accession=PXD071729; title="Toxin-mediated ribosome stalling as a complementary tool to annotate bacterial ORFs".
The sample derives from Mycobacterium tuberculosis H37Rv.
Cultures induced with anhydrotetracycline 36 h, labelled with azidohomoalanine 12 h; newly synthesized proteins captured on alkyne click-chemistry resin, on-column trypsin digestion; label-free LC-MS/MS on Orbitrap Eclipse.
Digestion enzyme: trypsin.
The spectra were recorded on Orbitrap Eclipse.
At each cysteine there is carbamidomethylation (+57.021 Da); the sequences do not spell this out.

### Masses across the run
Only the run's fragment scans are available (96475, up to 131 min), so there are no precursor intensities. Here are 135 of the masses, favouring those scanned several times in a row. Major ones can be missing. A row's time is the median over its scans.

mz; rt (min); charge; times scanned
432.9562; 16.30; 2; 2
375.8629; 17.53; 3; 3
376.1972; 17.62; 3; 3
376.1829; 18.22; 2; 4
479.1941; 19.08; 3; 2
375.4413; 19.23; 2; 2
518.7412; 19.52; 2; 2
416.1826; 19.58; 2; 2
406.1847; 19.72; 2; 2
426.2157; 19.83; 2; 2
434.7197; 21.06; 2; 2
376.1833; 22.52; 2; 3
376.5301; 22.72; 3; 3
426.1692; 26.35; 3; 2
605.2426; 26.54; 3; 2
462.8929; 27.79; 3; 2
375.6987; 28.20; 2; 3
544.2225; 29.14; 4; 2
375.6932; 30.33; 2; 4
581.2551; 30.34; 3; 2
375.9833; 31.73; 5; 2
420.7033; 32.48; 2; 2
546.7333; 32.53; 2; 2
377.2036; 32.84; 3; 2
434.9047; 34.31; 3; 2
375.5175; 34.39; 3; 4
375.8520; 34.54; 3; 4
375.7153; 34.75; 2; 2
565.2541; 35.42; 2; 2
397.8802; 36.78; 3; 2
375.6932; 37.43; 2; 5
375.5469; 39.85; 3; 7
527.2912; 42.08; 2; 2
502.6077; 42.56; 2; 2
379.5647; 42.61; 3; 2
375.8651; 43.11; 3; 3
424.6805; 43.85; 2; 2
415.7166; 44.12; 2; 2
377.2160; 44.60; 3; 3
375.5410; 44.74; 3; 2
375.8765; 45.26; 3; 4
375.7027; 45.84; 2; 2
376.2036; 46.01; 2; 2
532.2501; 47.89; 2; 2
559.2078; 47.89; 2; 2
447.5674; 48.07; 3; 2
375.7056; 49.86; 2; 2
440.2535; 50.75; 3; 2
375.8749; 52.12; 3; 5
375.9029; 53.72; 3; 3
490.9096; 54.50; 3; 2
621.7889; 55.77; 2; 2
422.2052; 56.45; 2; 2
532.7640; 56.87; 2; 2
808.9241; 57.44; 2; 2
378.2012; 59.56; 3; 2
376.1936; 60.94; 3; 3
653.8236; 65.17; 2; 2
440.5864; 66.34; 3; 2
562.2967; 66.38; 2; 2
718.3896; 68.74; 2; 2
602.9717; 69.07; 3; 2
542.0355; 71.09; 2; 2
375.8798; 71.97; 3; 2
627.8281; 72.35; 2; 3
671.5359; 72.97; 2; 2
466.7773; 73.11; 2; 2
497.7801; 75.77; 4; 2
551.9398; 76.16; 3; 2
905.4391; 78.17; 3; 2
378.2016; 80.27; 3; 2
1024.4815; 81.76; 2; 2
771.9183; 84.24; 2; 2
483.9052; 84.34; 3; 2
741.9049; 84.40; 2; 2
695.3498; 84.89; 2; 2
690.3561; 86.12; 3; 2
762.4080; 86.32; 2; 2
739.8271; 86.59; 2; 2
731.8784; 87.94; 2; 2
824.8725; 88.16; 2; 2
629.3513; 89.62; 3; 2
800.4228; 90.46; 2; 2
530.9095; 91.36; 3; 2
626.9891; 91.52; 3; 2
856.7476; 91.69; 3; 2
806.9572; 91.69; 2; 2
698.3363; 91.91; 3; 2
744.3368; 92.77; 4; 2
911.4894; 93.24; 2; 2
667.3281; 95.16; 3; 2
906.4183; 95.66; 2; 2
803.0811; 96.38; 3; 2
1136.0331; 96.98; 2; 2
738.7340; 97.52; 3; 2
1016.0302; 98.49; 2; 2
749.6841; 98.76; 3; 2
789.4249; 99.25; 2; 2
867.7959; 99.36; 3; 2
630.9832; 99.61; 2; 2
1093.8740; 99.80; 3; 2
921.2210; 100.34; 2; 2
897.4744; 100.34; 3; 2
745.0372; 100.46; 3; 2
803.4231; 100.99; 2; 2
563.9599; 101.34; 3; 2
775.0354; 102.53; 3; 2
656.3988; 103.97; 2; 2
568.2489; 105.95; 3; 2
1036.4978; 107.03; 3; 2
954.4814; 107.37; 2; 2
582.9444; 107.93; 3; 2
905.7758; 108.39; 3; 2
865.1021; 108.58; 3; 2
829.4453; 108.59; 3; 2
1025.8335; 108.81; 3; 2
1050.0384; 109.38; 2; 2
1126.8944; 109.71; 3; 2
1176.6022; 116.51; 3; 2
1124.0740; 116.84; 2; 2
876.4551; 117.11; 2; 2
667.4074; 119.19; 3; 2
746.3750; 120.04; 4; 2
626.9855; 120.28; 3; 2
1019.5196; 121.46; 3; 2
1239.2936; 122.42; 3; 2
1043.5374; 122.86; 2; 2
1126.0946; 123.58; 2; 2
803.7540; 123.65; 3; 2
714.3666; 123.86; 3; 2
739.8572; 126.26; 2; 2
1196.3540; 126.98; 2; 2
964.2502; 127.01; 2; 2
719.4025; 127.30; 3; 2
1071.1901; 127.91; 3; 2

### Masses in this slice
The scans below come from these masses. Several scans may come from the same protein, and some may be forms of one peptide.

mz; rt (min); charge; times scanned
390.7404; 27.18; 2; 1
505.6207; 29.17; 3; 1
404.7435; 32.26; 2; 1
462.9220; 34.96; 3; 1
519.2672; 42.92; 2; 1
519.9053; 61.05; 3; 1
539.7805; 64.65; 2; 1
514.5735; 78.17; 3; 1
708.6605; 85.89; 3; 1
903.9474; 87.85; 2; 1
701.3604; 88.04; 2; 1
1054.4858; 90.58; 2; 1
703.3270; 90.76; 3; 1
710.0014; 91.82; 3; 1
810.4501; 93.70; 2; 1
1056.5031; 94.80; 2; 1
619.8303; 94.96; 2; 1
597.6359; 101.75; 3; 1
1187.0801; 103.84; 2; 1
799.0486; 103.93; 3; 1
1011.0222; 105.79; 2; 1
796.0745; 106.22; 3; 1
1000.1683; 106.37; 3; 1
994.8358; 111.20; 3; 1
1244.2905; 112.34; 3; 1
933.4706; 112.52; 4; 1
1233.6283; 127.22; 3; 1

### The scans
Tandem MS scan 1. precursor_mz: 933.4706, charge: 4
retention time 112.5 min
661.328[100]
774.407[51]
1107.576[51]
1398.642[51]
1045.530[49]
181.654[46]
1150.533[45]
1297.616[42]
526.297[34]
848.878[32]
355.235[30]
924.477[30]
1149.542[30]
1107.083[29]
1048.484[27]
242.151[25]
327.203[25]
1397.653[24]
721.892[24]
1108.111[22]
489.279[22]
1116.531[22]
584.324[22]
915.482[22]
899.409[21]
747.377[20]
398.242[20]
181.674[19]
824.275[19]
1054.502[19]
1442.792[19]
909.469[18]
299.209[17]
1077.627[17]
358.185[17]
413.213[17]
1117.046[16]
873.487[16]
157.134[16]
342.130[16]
Putative peptide: AAALAQPVILEPIM[Oxidation]AVEVTTPEDYM[Oxidation]GDVIGDLNSR, 90%
Protein: Elongation factor G (fusA, P9WNM7)
Fragment matches: 661.328 = y6; 774.407 = y7; 1045.530 = y10; 526.297 = b6; 848.878 = y15++; 327.203 = b4; 489.279 = y4; 899.409 = y16++; 398.242 = b5; 299.209 = a4; 1077.627 = b11; 358.185 = y3-H2O; 873.487 = y8; 342.130 = int(PED)
Probable co-eluting peptide: ALGLLTFTTDLNDLSDR, charge 2, m/z 932.99; its peaks: 242.151 = b3; 355.235 = b4; 1149.542 = y10; 1397.653 = y12

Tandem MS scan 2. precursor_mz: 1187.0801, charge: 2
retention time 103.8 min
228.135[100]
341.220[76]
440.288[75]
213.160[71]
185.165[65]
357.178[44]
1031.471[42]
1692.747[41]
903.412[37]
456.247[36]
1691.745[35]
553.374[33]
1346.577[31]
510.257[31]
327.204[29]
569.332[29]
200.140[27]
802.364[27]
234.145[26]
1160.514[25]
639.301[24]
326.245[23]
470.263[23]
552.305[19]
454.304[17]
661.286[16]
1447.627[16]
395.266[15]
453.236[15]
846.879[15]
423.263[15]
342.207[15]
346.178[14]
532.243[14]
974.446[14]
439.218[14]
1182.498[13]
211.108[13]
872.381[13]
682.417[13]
Putative peptide: VIINLEPFTGEEGATYEFESK, 99%
Protein: Elongation factor G (fusA, P9WNM7)
Fragment matches: 228.135 = int(IN); 341.220 = int(IIN); 440.288 = b4; 213.160 = b2; 185.165 = a2; 357.178 = int(NLE); 1031.471 = y9; 1692.747 = y15 isotope; 903.412 = y7; 1691.745 = y15; 553.374 = b5; 1346.577 = y12; 510.257 = y4; 200.140 = int(IN-CO); 802.364 = y6; 234.145 = y2; 1160.514 = y10; 639.301 = y5; 326.245 = b3; 470.263 = int(INLE); 454.304 = int(IINL); 661.286 = int(PFTGEE); 1447.627 = y13; 423.263 = b4-NH3; 346.178 = int(PFT); 532.243 = int(PFTGE); 974.446 = y8; 682.417 = b6

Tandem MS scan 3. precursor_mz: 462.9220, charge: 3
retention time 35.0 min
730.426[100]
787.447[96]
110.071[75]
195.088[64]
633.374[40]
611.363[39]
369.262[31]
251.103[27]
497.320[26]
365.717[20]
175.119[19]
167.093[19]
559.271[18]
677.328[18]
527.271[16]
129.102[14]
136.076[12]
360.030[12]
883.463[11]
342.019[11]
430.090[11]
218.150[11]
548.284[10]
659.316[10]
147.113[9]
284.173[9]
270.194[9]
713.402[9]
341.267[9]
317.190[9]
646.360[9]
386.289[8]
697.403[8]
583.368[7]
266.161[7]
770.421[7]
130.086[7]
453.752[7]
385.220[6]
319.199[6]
Putative peptide: RLVQNVEYTHK, 99%
Protein: Elongation factor G (fusA, P9WNM7)
Fragment matches: 110.071 = immonium H; 611.363 = b5; 369.262 = b3; 497.320 = b4; 677.328 = y5; 129.102 = y1-H2O; 136.076 = immonium Y; 548.284 = y4; 659.316 = y5-H2O; 147.113 = y1; 284.173 = y2; 270.194 = b2; 341.267 = a3; 583.368 = a5; 266.161 = y2-H2O; 130.086 = y1-NH3; 385.220 = y3

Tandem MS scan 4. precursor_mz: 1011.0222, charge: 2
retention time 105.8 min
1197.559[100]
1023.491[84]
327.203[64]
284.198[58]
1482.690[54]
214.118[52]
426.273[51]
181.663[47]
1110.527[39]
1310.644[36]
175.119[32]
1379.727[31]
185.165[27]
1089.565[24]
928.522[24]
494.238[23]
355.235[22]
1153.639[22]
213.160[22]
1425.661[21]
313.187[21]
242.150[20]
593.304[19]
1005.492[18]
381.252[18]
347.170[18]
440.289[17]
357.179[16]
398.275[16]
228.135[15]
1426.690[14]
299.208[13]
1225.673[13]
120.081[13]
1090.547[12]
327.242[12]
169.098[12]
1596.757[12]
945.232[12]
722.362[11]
Putative peptide: LVAAALGDISSPGFEVFGDR, 99%
Protein: Linear primary-alkylsulfatase (Rv3762c, O69728)
Fragment matches: 1197.559 = y11; 1023.491 = y9; 284.198 = b3; 1482.690 = y14; 426.273 = b5; 1110.527 = y10; 1310.644 = y12; 175.119 = y1; 185.165 = a2; 494.238 = y4; 355.235 = b4; 213.160 = b2; 1425.661 = y13; 313.187 = int(VAAA); 242.150 = int(VAA); 593.304 = y5; 1005.492 = y9-H2O; 347.170 = y3; 357.179 = int(ALGD); 398.275 = a5; 120.081 = immonium F; 327.242 = a4
Probable co-eluting peptide: VNLLNWDPNGAAAGLFPEPQPSKDVVQR, charge 3, m/z 1011.53; its peaks: 214.118 = b2; 327.203 = b3; 440.289 = b4; 928.522 = y8; 1153.639 = y10; 1379.727 = y12

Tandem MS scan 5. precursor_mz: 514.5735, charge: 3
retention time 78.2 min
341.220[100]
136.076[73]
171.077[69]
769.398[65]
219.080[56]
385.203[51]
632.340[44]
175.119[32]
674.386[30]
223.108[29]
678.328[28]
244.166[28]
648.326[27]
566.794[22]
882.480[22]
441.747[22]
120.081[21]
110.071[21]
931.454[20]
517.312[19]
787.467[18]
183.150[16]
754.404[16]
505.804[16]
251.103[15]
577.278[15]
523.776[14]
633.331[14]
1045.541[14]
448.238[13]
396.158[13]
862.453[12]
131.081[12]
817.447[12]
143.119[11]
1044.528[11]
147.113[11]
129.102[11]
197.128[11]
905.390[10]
Putative peptide: DMYSYLHDQTLR, 99%
Protein: Linear primary-alkylsulfatase (Rv3762c, O69728)
Fragment matches: 136.076 = immonium Y; 769.398 = y6; 219.080 = a2; 385.203 = y6++; 632.340 = y5; 175.119 = y1; 223.108 = int(YS-CO); 648.326 = y10++; 566.794 = y9++; 882.480 = y7; 441.747 = y7++; 110.071 = immonium H; 517.312 = y4; 251.103 = int(YS); 1045.541 = y8

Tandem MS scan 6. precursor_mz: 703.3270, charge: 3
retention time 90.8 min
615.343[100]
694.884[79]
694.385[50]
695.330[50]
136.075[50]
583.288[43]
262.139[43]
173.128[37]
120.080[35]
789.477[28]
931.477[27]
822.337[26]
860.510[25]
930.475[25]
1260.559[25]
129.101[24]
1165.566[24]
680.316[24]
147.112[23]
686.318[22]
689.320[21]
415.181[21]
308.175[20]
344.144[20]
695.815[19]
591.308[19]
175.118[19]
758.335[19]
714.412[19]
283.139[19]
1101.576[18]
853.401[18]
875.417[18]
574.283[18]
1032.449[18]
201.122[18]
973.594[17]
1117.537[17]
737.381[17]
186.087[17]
Putative peptide: ANYSMVFDSYSEVPANVSK, 90%
Protein: Elongation factor G (fusA, P9WNM7)
Fragment matches: 615.343 = y6; 136.075 = immonium Y; 120.080 = immonium F; 129.101 = y1-H2O; 147.112 = y1; 308.175 = y6++; 714.412 = y7; 283.139 = int(PAN); 186.087 = b2

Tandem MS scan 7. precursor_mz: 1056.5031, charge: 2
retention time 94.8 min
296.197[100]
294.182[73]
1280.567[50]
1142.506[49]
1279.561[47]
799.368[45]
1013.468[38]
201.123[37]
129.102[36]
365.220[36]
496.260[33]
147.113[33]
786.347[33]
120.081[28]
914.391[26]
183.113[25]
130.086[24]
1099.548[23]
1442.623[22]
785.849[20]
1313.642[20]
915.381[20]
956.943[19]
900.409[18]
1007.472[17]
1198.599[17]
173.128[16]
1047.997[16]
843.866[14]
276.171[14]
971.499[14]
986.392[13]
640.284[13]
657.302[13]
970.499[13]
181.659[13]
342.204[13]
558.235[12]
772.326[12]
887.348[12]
Putative peptide: VTLLDGAYHEVDSSEMAFK, 99%
Protein: Elongation factor G (fusA, P9WNM7)
Fragment matches: 296.197 = b3-H2O; 294.182 = y2; 1280.567 = y11 isotope; 1142.506 = y10; 1279.561 = y11; 799.368 = y7; 1013.468 = y9; 201.123 = b2; 129.102 = y1-H2O; 365.220 = y3; 496.260 = y4; 147.113 = y1; 786.347 = y14++ isotope; 120.081 = immonium F; 914.391 = y8; 183.113 = b2-H2O; 130.086 = y1-NH3; 1099.548 = b10; 1442.623 = y12; 785.849 = y14++; 1313.642 = b12; 1198.599 = b11; 173.128 = a2; 1047.997 = precursor-NH3++; 276.171 = y2-H2O; 971.499 = b9 isotope; 640.284 = y11++; 970.499 = b9; 342.204 = int(LLD)

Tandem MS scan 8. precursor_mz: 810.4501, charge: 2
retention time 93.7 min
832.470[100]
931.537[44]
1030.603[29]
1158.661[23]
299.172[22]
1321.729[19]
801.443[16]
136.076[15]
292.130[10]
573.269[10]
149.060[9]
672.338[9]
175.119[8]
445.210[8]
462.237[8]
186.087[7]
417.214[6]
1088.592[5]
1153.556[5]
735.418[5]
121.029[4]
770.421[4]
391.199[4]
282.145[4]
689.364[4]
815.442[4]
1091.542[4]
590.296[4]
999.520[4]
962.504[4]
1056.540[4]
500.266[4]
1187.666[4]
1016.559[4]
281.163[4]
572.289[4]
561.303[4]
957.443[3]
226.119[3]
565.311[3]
Putative peptide: QGLYQVVPGIYQVR, 99%
Protein: Linear primary-alkylsulfatase (Rv3762c, O69728)
Fragment matches: 832.470 = y7; 931.537 = y8; 1030.603 = y9; 1158.661 = y10; 299.172 = b3; 1321.729 = y11; 801.443 = precursor-H2O++; 136.076 = immonium Y; 292.130 = int(YQ); 573.269 = b5-NH3; 672.338 = b6-NH3; 175.119 = y1; 445.210 = b4-NH3; 462.237 = b4; 186.087 = b2; 735.418 = y6; 770.421 = b7-H2O; 391.199 = int(YQV); 282.145 = b3-NH3; 689.364 = b6; 815.442 = y7-NH3; 590.296 = b5; 281.163 = b3-H2O; 572.289 = b5-H2O; 565.311 = y4

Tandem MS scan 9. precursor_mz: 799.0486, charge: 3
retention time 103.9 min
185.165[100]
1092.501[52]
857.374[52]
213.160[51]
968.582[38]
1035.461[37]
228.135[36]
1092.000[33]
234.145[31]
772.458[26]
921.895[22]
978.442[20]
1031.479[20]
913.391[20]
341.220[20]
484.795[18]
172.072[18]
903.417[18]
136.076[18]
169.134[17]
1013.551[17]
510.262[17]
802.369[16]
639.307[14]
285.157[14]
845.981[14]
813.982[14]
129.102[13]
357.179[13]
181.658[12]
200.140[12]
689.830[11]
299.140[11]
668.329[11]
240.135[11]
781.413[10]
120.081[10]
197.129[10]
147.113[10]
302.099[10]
Relative to scan 2, this peptide measures about 21.98 Da heavier. The peaks in common include scan 2's b2, y2, y4, y5, y6, y7 and y9.
Putative peptide: VIINLEPFTGEEGATYEFESK and a sodium ion in place of a proton (+21.982 Da), position not fixed by the fragments, 90%
Protein: Elongation factor G (fusA, P9WNM7)
Fragment matches: 185.165 = a2; 1092.501 = y19++ isotope; 857.374 = y15++; 213.160 = b2; 1035.461 = y18++; 228.135 = int(IN); 1092.000 = y19++; 234.145 = y2; 921.895 = y16++; 978.442 = y17++; 1031.479 = y9; 913.391 = y16-NH3++; 341.220 = int(IIN); 903.417 = y7; 136.076 = immonium Y; 510.262 = y4; 802.369 = y6; 639.307 = y5; 129.102 = y1-H2O; 357.179 = int(NLE); 200.140 = int(IN-CO); 120.081 = immonium F; 147.113 = y1

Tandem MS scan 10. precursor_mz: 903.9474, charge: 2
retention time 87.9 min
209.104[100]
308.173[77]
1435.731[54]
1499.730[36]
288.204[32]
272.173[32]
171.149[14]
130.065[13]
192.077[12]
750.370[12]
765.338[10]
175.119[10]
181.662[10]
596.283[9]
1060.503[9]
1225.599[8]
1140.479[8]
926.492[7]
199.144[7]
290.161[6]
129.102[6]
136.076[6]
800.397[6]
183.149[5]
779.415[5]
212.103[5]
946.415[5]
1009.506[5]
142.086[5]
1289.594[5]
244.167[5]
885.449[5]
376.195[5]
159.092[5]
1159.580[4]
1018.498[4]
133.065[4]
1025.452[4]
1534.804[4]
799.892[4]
Putative peptide: AHVPLSEM[Oxidation]FGYVGDLR, 90%
Protein: Elongation factor G (fusA, P9WNM7)
Fragment matches: 209.104 = b2; 308.173 = b3; 1435.731 = y13-CH4SO; 1499.730 = y13; 288.204 = y2; 750.370 = y13++; 175.119 = y1; 290.161 = b3-H2O; 136.076 = immonium Y; 800.397 = y14++ isotope; 779.415 = y7; 1289.594 = y11; 1534.804 = y14-CH4SO; 799.892 = y14++

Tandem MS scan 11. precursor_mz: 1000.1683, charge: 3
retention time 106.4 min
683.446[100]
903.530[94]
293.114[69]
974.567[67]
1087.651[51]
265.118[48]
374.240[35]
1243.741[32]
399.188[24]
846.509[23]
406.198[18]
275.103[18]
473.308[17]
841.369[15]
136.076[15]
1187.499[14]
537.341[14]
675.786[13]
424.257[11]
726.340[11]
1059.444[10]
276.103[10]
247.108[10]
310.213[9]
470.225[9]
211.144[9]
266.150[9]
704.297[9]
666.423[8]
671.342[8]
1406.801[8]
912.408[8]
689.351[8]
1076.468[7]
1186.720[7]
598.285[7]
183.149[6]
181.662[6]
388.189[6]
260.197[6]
Putative peptide: EYIPSVDAGAQDAM[Oxidation]QYGVLAGYPLVNLK, 99%
Protein: Elongation factor G (fusA, P9WNM7)
Fragment matches: 683.446 = y6; 903.530 = y8; 293.114 = b2; 974.567 = y9; 1087.651 = y10; 265.118 = a2; 374.240 = y3; 1243.741 = y12; 399.188 = int(PSVD); 846.509 = y7; 406.198 = b3; 275.103 = b2-H2O; 473.308 = y4; 136.076 = immonium Y; 537.341 = int(PLVNL); 424.257 = int(PLVN); 276.103 = int(M[Oxidation]Q); 310.213 = int(PLV); 470.225 = int(PSVDA); 211.144 = int(IP); 666.423 = y6-NH3; 671.342 = b6-H2O; 1406.801 = y13; 689.351 = b6; 1186.720 = y11; 183.149 = int(IP-CO); 388.189 = b3-H2O; 260.197 = y2

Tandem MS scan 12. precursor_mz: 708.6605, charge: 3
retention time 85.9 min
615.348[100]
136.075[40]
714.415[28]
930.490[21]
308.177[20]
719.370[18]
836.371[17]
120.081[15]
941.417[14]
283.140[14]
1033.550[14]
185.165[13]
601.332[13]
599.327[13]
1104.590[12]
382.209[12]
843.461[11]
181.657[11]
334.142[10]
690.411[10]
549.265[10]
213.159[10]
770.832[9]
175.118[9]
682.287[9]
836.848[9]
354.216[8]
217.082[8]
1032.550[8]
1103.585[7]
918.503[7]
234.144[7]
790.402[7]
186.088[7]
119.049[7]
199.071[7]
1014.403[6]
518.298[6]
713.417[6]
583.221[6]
Relative to scan 6, the neutral mass is about 16.00 Da heavier. Recurring here: that scan's b2, y6, y6++ and y7.
Putative peptide: ANYSM[Oxidation]VFDSYSEVPANVSK, 99%
Protein: Elongation factor G (fusA, P9WNM7)
Fragment matches: 615.348 = y6; 136.075 = immonium Y; 714.415 = y7; 930.490 = y9; 308.177 = y6++; 120.081 = immonium F; 283.140 = int(PAN); 382.209 = int(VPAN); 843.461 = y8; 334.142 = int(SM[Oxidation]V); 682.287 = b6; 217.082 = int(SE); 234.144 = y2; 186.088 = b2; 199.071 = int(SE-H2O); 518.298 = y5; 583.221 = b5

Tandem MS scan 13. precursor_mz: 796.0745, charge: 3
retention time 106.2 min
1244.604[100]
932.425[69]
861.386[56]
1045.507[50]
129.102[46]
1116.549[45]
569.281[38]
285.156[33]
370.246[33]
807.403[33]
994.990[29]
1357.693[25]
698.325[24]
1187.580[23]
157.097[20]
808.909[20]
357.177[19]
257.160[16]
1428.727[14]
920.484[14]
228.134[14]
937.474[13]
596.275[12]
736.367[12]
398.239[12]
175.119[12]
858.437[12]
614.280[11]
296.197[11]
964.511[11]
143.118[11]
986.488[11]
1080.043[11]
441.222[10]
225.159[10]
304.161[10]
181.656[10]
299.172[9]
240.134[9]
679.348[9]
Putative peptide: GVAGIDGTVSTAIGAALAYEGAHER, 99%
Protein: 2-succinyl-5-enolpyruvyl-6-hydroxy-3-cyclohexene-1-carboxylate synthase (menD, P9WK11)
Fragment matches: 1244.604 = y12; 932.425 = y8; 861.386 = y7; 1045.507 = y9; 129.102 = a2; 1116.549 = y10; 569.281 = y5; 285.156 = b4; 370.246 = a5; 994.990 = y20++; 1357.693 = y13; 698.325 = y6; 1187.580 = y11; 157.097 = b2; 808.909 = y16++; 357.177 = int(AGID); 257.160 = a4; 1428.727 = y14; 228.134 = b3; 937.474 = y19++; 398.239 = b5; 175.119 = y1; 858.437 = y17++; 986.488 = y20-NH3++; 1080.043 = y22++; 441.222 = y3; 304.161 = y2; 679.348 = y13++

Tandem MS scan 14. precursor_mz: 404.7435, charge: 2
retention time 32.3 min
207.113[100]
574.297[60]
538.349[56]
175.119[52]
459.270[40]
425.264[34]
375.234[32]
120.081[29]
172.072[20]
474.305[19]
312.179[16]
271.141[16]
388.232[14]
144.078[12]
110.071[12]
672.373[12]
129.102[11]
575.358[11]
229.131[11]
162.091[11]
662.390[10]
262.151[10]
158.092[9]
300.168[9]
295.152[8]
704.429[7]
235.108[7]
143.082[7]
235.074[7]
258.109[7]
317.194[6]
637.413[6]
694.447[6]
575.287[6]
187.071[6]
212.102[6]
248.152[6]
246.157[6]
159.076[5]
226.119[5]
Putative peptide: NGVLIHR, 99%
Protein: Linear primary-alkylsulfatase (Rv3762c, O69728)
Fragment matches: 538.349 = y4; 175.119 = y1; 425.264 = y3; 172.072 = b2; 312.179 = y2; 271.141 = b3; 144.078 = a2; 110.071 = immonium H; 158.092 = y1-NH3; 295.152 = y2-NH3; 637.413 = y5; 694.447 = y6
Probable co-eluting peptide: SFDAAAAR, charge 2, m/z 404.70; its peaks: 235.108 = b2; 246.157 = y2; 317.194 = y3; 388.232 = y4; 459.270 = y5; 574.297 = y6

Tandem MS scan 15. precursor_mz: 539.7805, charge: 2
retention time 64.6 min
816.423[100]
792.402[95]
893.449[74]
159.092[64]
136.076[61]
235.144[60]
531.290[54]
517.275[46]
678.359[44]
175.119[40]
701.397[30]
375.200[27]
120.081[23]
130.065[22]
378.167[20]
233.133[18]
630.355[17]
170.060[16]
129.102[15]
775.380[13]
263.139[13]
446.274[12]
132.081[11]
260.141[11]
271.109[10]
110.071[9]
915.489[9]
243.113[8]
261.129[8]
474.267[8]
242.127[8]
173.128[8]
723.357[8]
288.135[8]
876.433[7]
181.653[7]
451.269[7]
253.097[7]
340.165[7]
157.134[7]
Putative peptide: YVDALGGIDR, 99%
Protein: Linear primary-alkylsulfatase (Rv3762c, O69728)
Fragment matches: 816.423 = y8; 136.076 = immonium Y; 235.144 = a2; 517.275 = y5; 175.119 = y1; 701.397 = y7; 378.167 = b3; 630.355 = y6; 263.139 = b2; 915.489 = y9

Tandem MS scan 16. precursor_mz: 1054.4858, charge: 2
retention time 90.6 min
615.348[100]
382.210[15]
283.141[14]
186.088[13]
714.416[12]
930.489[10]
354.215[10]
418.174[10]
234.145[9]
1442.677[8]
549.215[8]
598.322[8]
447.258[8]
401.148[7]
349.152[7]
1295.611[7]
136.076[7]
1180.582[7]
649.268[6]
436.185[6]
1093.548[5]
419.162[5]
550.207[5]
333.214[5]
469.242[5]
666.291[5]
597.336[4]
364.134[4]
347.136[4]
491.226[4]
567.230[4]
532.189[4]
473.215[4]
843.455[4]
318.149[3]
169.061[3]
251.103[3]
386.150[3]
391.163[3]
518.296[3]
Same neutral mass as scan 6, in a different charge state and at about the same time. Recurring here: that scan's b2, y6 and y7.
Putative peptide: ANYSMVFDSYSEVPANVSK, 99%
Protein: Elongation factor G (fusA, P9WNM7)
Fragment matches: 615.348 = y6; 382.210 = int(VPAN); 283.141 = int(PAN); 186.088 = b2; 714.416 = y7; 930.489 = y9; 418.174 = b4-H2O; 234.145 = y2; 1442.677 = y13; 549.215 = b5-H2O; 598.322 = y6-NH3; 447.258 = y4; 349.152 = b3; 1295.611 = y12; 136.076 = immonium Y; 1180.582 = y11; 649.268 = b6-NH3; 436.185 = b4; 1093.548 = y10; 419.162 = b4-NH3; 550.207 = b5-NH3; 333.214 = y3; 469.242 = int(PANVS); 666.291 = b6; 597.336 = y6-H2O; 567.230 = b5; 843.455 = y8; 318.149 = int(SMV); 169.061 = b2-NH3; 251.103 = int(YS); 518.296 = y5

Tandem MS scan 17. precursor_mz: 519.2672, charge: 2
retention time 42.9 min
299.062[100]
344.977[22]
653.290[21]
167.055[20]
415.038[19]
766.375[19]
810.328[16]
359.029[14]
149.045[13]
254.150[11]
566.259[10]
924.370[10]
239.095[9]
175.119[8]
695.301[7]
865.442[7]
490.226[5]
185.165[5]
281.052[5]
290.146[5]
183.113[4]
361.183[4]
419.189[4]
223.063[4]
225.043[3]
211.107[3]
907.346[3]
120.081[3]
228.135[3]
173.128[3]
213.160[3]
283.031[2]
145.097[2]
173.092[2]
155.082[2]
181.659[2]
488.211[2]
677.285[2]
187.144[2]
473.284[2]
Putative peptide: no peptide assigned
Some peaks fit a peptide that may have been co-isolated: LNDEFEDR, charge 2, m/z 519.23; its peaks: 175.119 = y1; 228.135 = b2; 290.146 = y2; 419.189 = y3; 566.259 = y4; 695.301 = y5; 810.328 = y6; 924.370 = y7

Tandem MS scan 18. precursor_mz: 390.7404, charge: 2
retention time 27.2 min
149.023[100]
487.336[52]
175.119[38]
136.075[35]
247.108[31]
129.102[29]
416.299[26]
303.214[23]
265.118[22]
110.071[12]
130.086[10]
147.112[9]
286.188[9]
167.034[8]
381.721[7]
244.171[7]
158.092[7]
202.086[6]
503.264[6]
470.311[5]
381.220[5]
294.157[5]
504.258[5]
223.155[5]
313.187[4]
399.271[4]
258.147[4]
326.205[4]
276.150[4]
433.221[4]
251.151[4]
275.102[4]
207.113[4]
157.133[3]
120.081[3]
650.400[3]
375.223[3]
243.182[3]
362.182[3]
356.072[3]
Putative peptide: QLHAAIK, 60% or none of these, 40%
Protein: 2-succinyl-5-enolpyruvyl-6-hydroxy-3-cyclohexene-1-carboxylate synthase (menD, P9WK11), if the peptide is right
Fragment matches: 129.102 = y1-H2O; 110.071 = immonium H; 130.086 = y1-NH3; 147.112 = y1; 503.264 = b5-H2O; 504.258 = b5-NH3; 433.221 = b4-NH3; 362.182 = b3-NH3

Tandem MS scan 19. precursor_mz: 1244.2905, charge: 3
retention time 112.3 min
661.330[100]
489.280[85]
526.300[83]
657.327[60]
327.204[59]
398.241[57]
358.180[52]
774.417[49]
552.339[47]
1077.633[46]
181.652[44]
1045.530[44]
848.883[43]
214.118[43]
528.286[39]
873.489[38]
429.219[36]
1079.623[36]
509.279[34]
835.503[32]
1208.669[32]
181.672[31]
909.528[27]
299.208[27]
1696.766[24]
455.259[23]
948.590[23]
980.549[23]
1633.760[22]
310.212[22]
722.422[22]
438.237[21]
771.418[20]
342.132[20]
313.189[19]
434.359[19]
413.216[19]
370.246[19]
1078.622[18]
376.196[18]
The same neutral mass as scan 1, in a different charge state and at about the same time. Recurring here: scan 1's b6, b11, y4, y6, y7, y8, y10 and y15++.
Putative peptide: AAALAQPVILEPIM[Oxidation]AVEVTTPEDYM[Oxidation]GDVIGDLNSR, 90%
Protein: Elongation factor G (fusA, P9WNM7)
Fragment matches: 661.330 = y6; 489.280 = y4; 526.300 = b6; 657.327 = int(PIM[Oxidation]AVE); 327.204 = b4; 398.241 = b5; 358.180 = y3-H2O; 774.417 = y7; 552.339 = int(PVILE); 1077.633 = b11; 1045.530 = y10; 848.883 = y15++; 214.118 = b3; 528.286 = int(PIM[Oxidation]AV); 873.489 = y8; 429.219 = int(PIM[Oxidation]A); 509.279 = b6-NH3; 835.503 = b9; 299.208 = a4; 1696.766 = y15; 948.590 = b10; 310.212 = int(PVI); 722.422 = b8; 342.132 = int(PED); 313.189 = int(LAQ); 370.246 = a5; 376.196 = y3

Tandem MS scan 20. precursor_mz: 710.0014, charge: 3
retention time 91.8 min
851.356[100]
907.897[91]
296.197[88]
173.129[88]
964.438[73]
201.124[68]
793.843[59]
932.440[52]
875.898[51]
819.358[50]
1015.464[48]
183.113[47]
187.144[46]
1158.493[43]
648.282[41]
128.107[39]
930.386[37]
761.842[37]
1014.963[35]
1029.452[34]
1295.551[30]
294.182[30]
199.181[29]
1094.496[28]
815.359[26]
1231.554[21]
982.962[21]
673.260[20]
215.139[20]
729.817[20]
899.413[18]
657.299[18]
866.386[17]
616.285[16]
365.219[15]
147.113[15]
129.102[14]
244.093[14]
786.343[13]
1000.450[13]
Compared with scan 7, this peptide measures about 15.99 Da heavier. The peaks in common include that scan's b2, y1, y2 and y3. Moved by the same mass: scan 7's y7 to 815.359, y8 to 930.386, y9 to 1029.452, y10 to 1158.493, y11 to 1295.551.
Putative peptide: VTLLDGAYHEVDSSEM[Oxidation]AFK, 99%
Protein: Elongation factor G (fusA, P9WNM7)
Fragment matches: 851.356 = y15++; 907.897 = y16++; 296.197 = b3-H2O; 173.129 = a2; 964.438 = y17++; 201.124 = b2; 793.843 = y14++; 932.440 = y17-CH4SO++; 875.898 = y16-CH4SO++; 819.358 = y15-CH4SO++; 1015.464 = y18++ isotope; 183.113 = y3++; 187.144 = int(TL-CO); 1158.493 = y10; 648.282 = y11++; 930.386 = y8; 761.842 = y14-CH4SO++; 1014.963 = y18++; 1029.452 = y9; 1295.551 = y11; 294.182 = y2; 1094.496 = y10-CH4SO; 815.359 = y7; 1231.554 = y11-CH4SO; 982.962 = y18-CH4SO++; 215.139 = int(TL); 729.817 = y12++; 866.386 = y8-CH4SO; 616.285 = y11-CH4SO++; 365.219 = y3; 147.113 = y1; 129.102 = y1-H2O; 244.093 = int(DGA)

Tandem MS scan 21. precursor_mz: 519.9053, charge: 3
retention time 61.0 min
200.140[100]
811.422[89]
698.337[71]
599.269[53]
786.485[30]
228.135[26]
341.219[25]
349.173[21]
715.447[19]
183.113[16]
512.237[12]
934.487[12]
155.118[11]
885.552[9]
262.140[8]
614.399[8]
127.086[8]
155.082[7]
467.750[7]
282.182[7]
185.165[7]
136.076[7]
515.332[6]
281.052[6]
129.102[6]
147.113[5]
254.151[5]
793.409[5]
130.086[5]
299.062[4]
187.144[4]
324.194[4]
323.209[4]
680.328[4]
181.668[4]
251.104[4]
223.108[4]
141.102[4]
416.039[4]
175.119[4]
Putative peptide: DM[Oxidation]YSYLHDQTLR, 60% or none of these, 40%
Protein: Linear primary-alkylsulfatase (Rv3762c, O69728), if the peptide is right
Fragment matches: 136.076 = immonium Y; 175.119 = y1
Probable co-eluting peptide: NLLVSYSDK, charge 2, m/z 519.78; its peaks: 147.113 = y1; 228.135 = b2; 262.140 = y2; 341.219 = b3; 349.173 = y3; 512.237 = y4; 599.269 = y5; 698.337 = y6; 811.422 = y7

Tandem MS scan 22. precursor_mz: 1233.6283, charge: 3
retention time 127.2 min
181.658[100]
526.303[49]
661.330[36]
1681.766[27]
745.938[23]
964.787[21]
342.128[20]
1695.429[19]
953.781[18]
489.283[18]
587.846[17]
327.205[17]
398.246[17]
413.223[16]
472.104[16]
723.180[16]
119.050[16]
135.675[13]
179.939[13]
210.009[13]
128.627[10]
Compared with scan 19, the neutral mass is about 31.99 Da lighter. The peaks in common include scan 19's b4, b5, b6, y4 and y6.
Putative peptide: AAALAQPVILEPIMAVEVTTPEDYMGDVIGDLNSR, 60% or none of these, 40%
Protein: Elongation factor G (fusA, P9WNM7), if the peptide is right
Fragment matches: 526.303 = b6; 661.330 = y6; 489.283 = y4; 327.205 = b4; 398.246 = b5; 413.223 = int(PIMA)

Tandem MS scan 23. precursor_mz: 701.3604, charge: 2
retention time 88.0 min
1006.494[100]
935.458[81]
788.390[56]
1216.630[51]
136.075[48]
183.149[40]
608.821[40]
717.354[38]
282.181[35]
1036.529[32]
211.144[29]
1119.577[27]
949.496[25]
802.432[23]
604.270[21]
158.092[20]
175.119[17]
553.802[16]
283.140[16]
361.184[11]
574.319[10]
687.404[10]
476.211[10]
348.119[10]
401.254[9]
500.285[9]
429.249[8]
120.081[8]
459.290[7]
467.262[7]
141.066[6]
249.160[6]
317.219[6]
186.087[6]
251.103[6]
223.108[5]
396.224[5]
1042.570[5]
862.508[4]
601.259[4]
Putative peptide: NAPLAFALQDADR, 99%
Protein: 2-succinyl-5-enolpyruvyl-6-hydroxy-3-cyclohexene-1-carboxylate synthase (menD, P9WK11)
Fragment matches: 1006.494 = y9; 935.458 = y8; 788.390 = y7; 1216.630 = y11; 183.149 = int(PL-CO); 608.821 = y11++; 717.354 = y6; 282.181 = int(APL); 211.144 = int(PL); 1119.577 = y10; 604.270 = y5; 158.092 = a2; 175.119 = y1; 283.140 = b3; 361.184 = y3; 476.211 = y4; 500.285 = int(PLAFA); 429.249 = int(PLAF); 120.081 = immonium F; 467.262 = b5; 186.087 = b2; 396.224 = b4

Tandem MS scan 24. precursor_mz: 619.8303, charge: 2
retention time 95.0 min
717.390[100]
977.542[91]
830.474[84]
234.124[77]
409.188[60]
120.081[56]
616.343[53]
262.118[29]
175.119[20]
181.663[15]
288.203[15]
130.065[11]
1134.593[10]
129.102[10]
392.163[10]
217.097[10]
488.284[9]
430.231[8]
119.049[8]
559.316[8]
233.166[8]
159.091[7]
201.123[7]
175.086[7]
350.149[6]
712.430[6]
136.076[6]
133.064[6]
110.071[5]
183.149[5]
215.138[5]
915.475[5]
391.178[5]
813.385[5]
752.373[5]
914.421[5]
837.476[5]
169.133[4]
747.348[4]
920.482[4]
Putative peptide: NFFLTGAAELR, 99%
Protein: Linear primary-alkylsulfatase (Rv3762c, O69728)
Fragment matches: 717.390 = y7; 977.542 = y9; 830.474 = y8; 234.124 = a2; 409.188 = b3; 120.081 = immonium F; 616.343 = y6; 262.118 = b2; 175.119 = y1; 288.203 = y2; 392.163 = b3-NH3; 488.284 = y4; 559.316 = y5; 215.138 = int(LT); 391.178 = b3-H2O

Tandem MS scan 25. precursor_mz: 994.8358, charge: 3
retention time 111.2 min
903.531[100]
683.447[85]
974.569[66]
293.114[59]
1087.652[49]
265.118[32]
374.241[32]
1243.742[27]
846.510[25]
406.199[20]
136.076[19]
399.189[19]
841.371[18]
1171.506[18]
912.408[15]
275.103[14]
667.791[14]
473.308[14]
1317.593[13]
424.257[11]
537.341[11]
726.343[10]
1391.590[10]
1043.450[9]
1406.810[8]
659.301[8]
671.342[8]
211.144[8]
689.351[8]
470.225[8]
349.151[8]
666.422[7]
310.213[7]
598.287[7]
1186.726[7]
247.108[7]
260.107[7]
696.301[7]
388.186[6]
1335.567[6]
Compared with scan 11, this peptide measures about 16.00 Da lighter. The peaks in common include scan 11's y6, y7, y8, y9, y10, y11, y12 and y13.
Putative peptide: EYIPSVDAGAQDAMQYGVLAGYPLVNLK, 99%
Protein: Elongation factor G (fusA, P9WNM7)
Fragment matches: 903.531 = y8; 683.447 = y6; 974.569 = y9; 293.114 = b2; 1087.652 = y10; 265.118 = a2; 374.241 = y3; 1243.742 = y12; 846.510 = y7; 406.199 = b3; 136.076 = immonium Y; 399.189 = int(PSVD); 275.103 = b2-H2O; 473.308 = y4; 1317.593 = b13; 424.257 = int(PLVN); 537.341 = int(PLVNL); 1406.810 = y13; 671.342 = b6-H2O; 211.144 = int(IP); 689.351 = b6; 470.225 = int(PSVDA); 349.151 = int(QYG); 666.422 = y6-NH3; 310.213 = int(PLV); 1186.726 = y11; 260.107 = int(MQ); 388.186 = b3-H2O

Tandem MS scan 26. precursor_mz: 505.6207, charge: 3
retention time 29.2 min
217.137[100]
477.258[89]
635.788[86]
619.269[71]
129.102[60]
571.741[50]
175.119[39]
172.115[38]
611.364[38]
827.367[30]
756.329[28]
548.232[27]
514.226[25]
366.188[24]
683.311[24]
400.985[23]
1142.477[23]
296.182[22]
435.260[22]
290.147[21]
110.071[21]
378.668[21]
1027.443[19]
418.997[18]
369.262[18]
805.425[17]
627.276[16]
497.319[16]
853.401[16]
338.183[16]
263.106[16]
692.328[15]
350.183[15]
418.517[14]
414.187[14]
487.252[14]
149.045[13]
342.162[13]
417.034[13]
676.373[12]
Against scan 3, this peptide measures about 128.10 Da heavier. Recurring here: that scan's b3, b4 and b5. Shifted by that mass: scan 3's y4 to 676.373 (y5 here), y5 to 805.425 (y6 here).
Putative peptide: RLVQNVEYTHKK, 90%
Protein: Elongation factor G (fusA, P9WNM7)
Fragment matches: 129.102 = y1-H2O; 611.364 = b5; 110.071 = immonium H; 369.262 = b3; 805.425 = y6; 497.319 = b4; 676.373 = y5
Probable co-eluting peptide: MIKDAEAHAEEDR, charge 3, m/z 505.57; its peaks: 175.119 = y1; 290.147 = y2; 548.232 = y4; 619.269 = y5; 756.329 = y6; 827.367 = y7; 1027.443 = y9; 1142.477 = y10

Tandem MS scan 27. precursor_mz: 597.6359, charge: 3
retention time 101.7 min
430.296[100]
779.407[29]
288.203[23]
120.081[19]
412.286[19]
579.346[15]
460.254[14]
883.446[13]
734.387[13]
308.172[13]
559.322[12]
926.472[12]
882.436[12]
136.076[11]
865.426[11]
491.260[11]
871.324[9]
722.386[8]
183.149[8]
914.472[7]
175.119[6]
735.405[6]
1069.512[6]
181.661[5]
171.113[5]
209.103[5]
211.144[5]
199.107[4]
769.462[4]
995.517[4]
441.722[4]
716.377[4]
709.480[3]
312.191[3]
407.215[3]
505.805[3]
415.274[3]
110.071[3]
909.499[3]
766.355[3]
Against scan 10, the neutral mass is about 15.99 Da lighter. The peaks in common include scan 10's b2, b3, y1, y2 and y7.
Putative peptide: AHVPLSEMFGYVGDLR, 99%
Protein: Elongation factor G (fusA, P9WNM7)
Fragment matches: 779.407 = y7; 288.203 = y2; 120.081 = immonium F; 460.254 = y4; 734.387 = b7; 308.172 = b3; 559.322 = y5; 926.472 = y8; 136.076 = immonium Y; 865.426 = b8; 722.386 = y6; 183.149 = int(PL-CO); 175.119 = y1; 1069.512 = b10; 209.103 = b2; 211.144 = int(PL); 716.377 = b7-H2O; 110.071 = immonium H

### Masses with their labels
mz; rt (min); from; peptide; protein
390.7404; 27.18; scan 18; QLHAAIK (uncertain); menD, if the peptide is right
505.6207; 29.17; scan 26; RLVQNVEYTHKK; fusA
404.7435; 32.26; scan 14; NGVLIHR; Linear primary-alkylsulfatase (O69728)
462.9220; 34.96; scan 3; RLVQNVEYTHK; fusA
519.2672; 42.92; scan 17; unlabelled; -
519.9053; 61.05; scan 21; DM[Oxidation]YSYLHDQTLR (uncertain); Linear primary-alkylsulfatase (O69728), if the peptide is right
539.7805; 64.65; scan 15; YVDALGGIDR; Linear primary-alkylsulfatase (O69728)
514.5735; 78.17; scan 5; DMYSYLHDQTLR; Linear primary-alkylsulfatase (O69728)
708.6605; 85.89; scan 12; ANYSM[Oxidation]VFDSYSEVPANVSK; fusA
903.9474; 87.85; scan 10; AHVPLSEM[Oxidation]FGYVGDLR; fusA
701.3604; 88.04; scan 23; NAPLAFALQDADR; menD
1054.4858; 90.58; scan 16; ANYSMVFDSYSEVPANVSK; fusA
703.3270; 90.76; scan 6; ANYSMVFDSYSEVPANVSK; fusA
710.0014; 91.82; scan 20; VTLLDGAYHEVDSSEM[Oxidation]AFK; fusA
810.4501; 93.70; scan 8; QGLYQVVPGIYQVR; Linear primary-alkylsulfatase (O69728)
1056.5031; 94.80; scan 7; VTLLDGAYHEVDSSEMAFK; fusA
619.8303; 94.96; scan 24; NFFLTGAAELR; Linear primary-alkylsulfatase (O69728)
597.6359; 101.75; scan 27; AHVPLSEMFGYVGDLR; fusA
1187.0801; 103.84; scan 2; VIINLEPFTGEEGATYEFESK; fusA
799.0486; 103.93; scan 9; VIINLEPFTGEEGATYEFESK with a sodium ion in place of a proton (+21.982 Da); the site is not settled; fusA
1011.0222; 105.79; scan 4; LVAAALGDISSPGFEVFGDR; Linear primary-alkylsulfatase (O69728)
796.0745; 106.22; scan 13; GVAGIDGTVSTAIGAALAYEGAHER; menD
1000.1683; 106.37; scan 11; EYIPSVDAGAQDAM[Oxidation]QYGVLAGYPLVNLK; fusA
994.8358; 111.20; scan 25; EYIPSVDAGAQDAMQYGVLAGYPLVNLK; fusA
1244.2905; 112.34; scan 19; AAALAQPVILEPIM[Oxidation]AVEVTTPEDYM[Oxidation]GDVIGDLNSR; fusA
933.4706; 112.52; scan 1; AAALAQPVILEPIM[Oxidation]AVEVTTPEDYM[Oxidation]GDVIGDLNSR; fusA
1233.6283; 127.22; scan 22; AAALAQPVILEPIMAVEVTTPEDYMGDVIGDLNSR (uncertain); fusA, if the peptide is right

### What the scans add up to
- Scans 1, 2, 3, 6, 7, 9, 10, 11, 12, 16, 19, 20, 25, 26 and 27: 8 peptides of Elongation factor G (fusA, P9WNM7). These scans cover residues 493-504, 515-535, 544-590, 600-634, 652-667 and 674-692 of its 701 residues. Scan 22 may belong here too.
- Scans 4, 5, 8, 14, 15 and 24: 6 peptides of Linear primary-alkylsulfatase (Rv3762c, O69728). These scans cover residues 84-97, 343-354, 422-431, 487-497, 558-564 and 585-604 of its 626 residues. Scan 21 may belong here too.
- Scans 13 and 23: 2 peptides of 2-succinyl-5-enolpyruvyl-6-hydroxy-3-cyclohexene-1-carboxylate synthase (menD, P9WK11). These scans cover residues 31-43 and 400-424 of its 554 residues. Scan 18 may belong here too.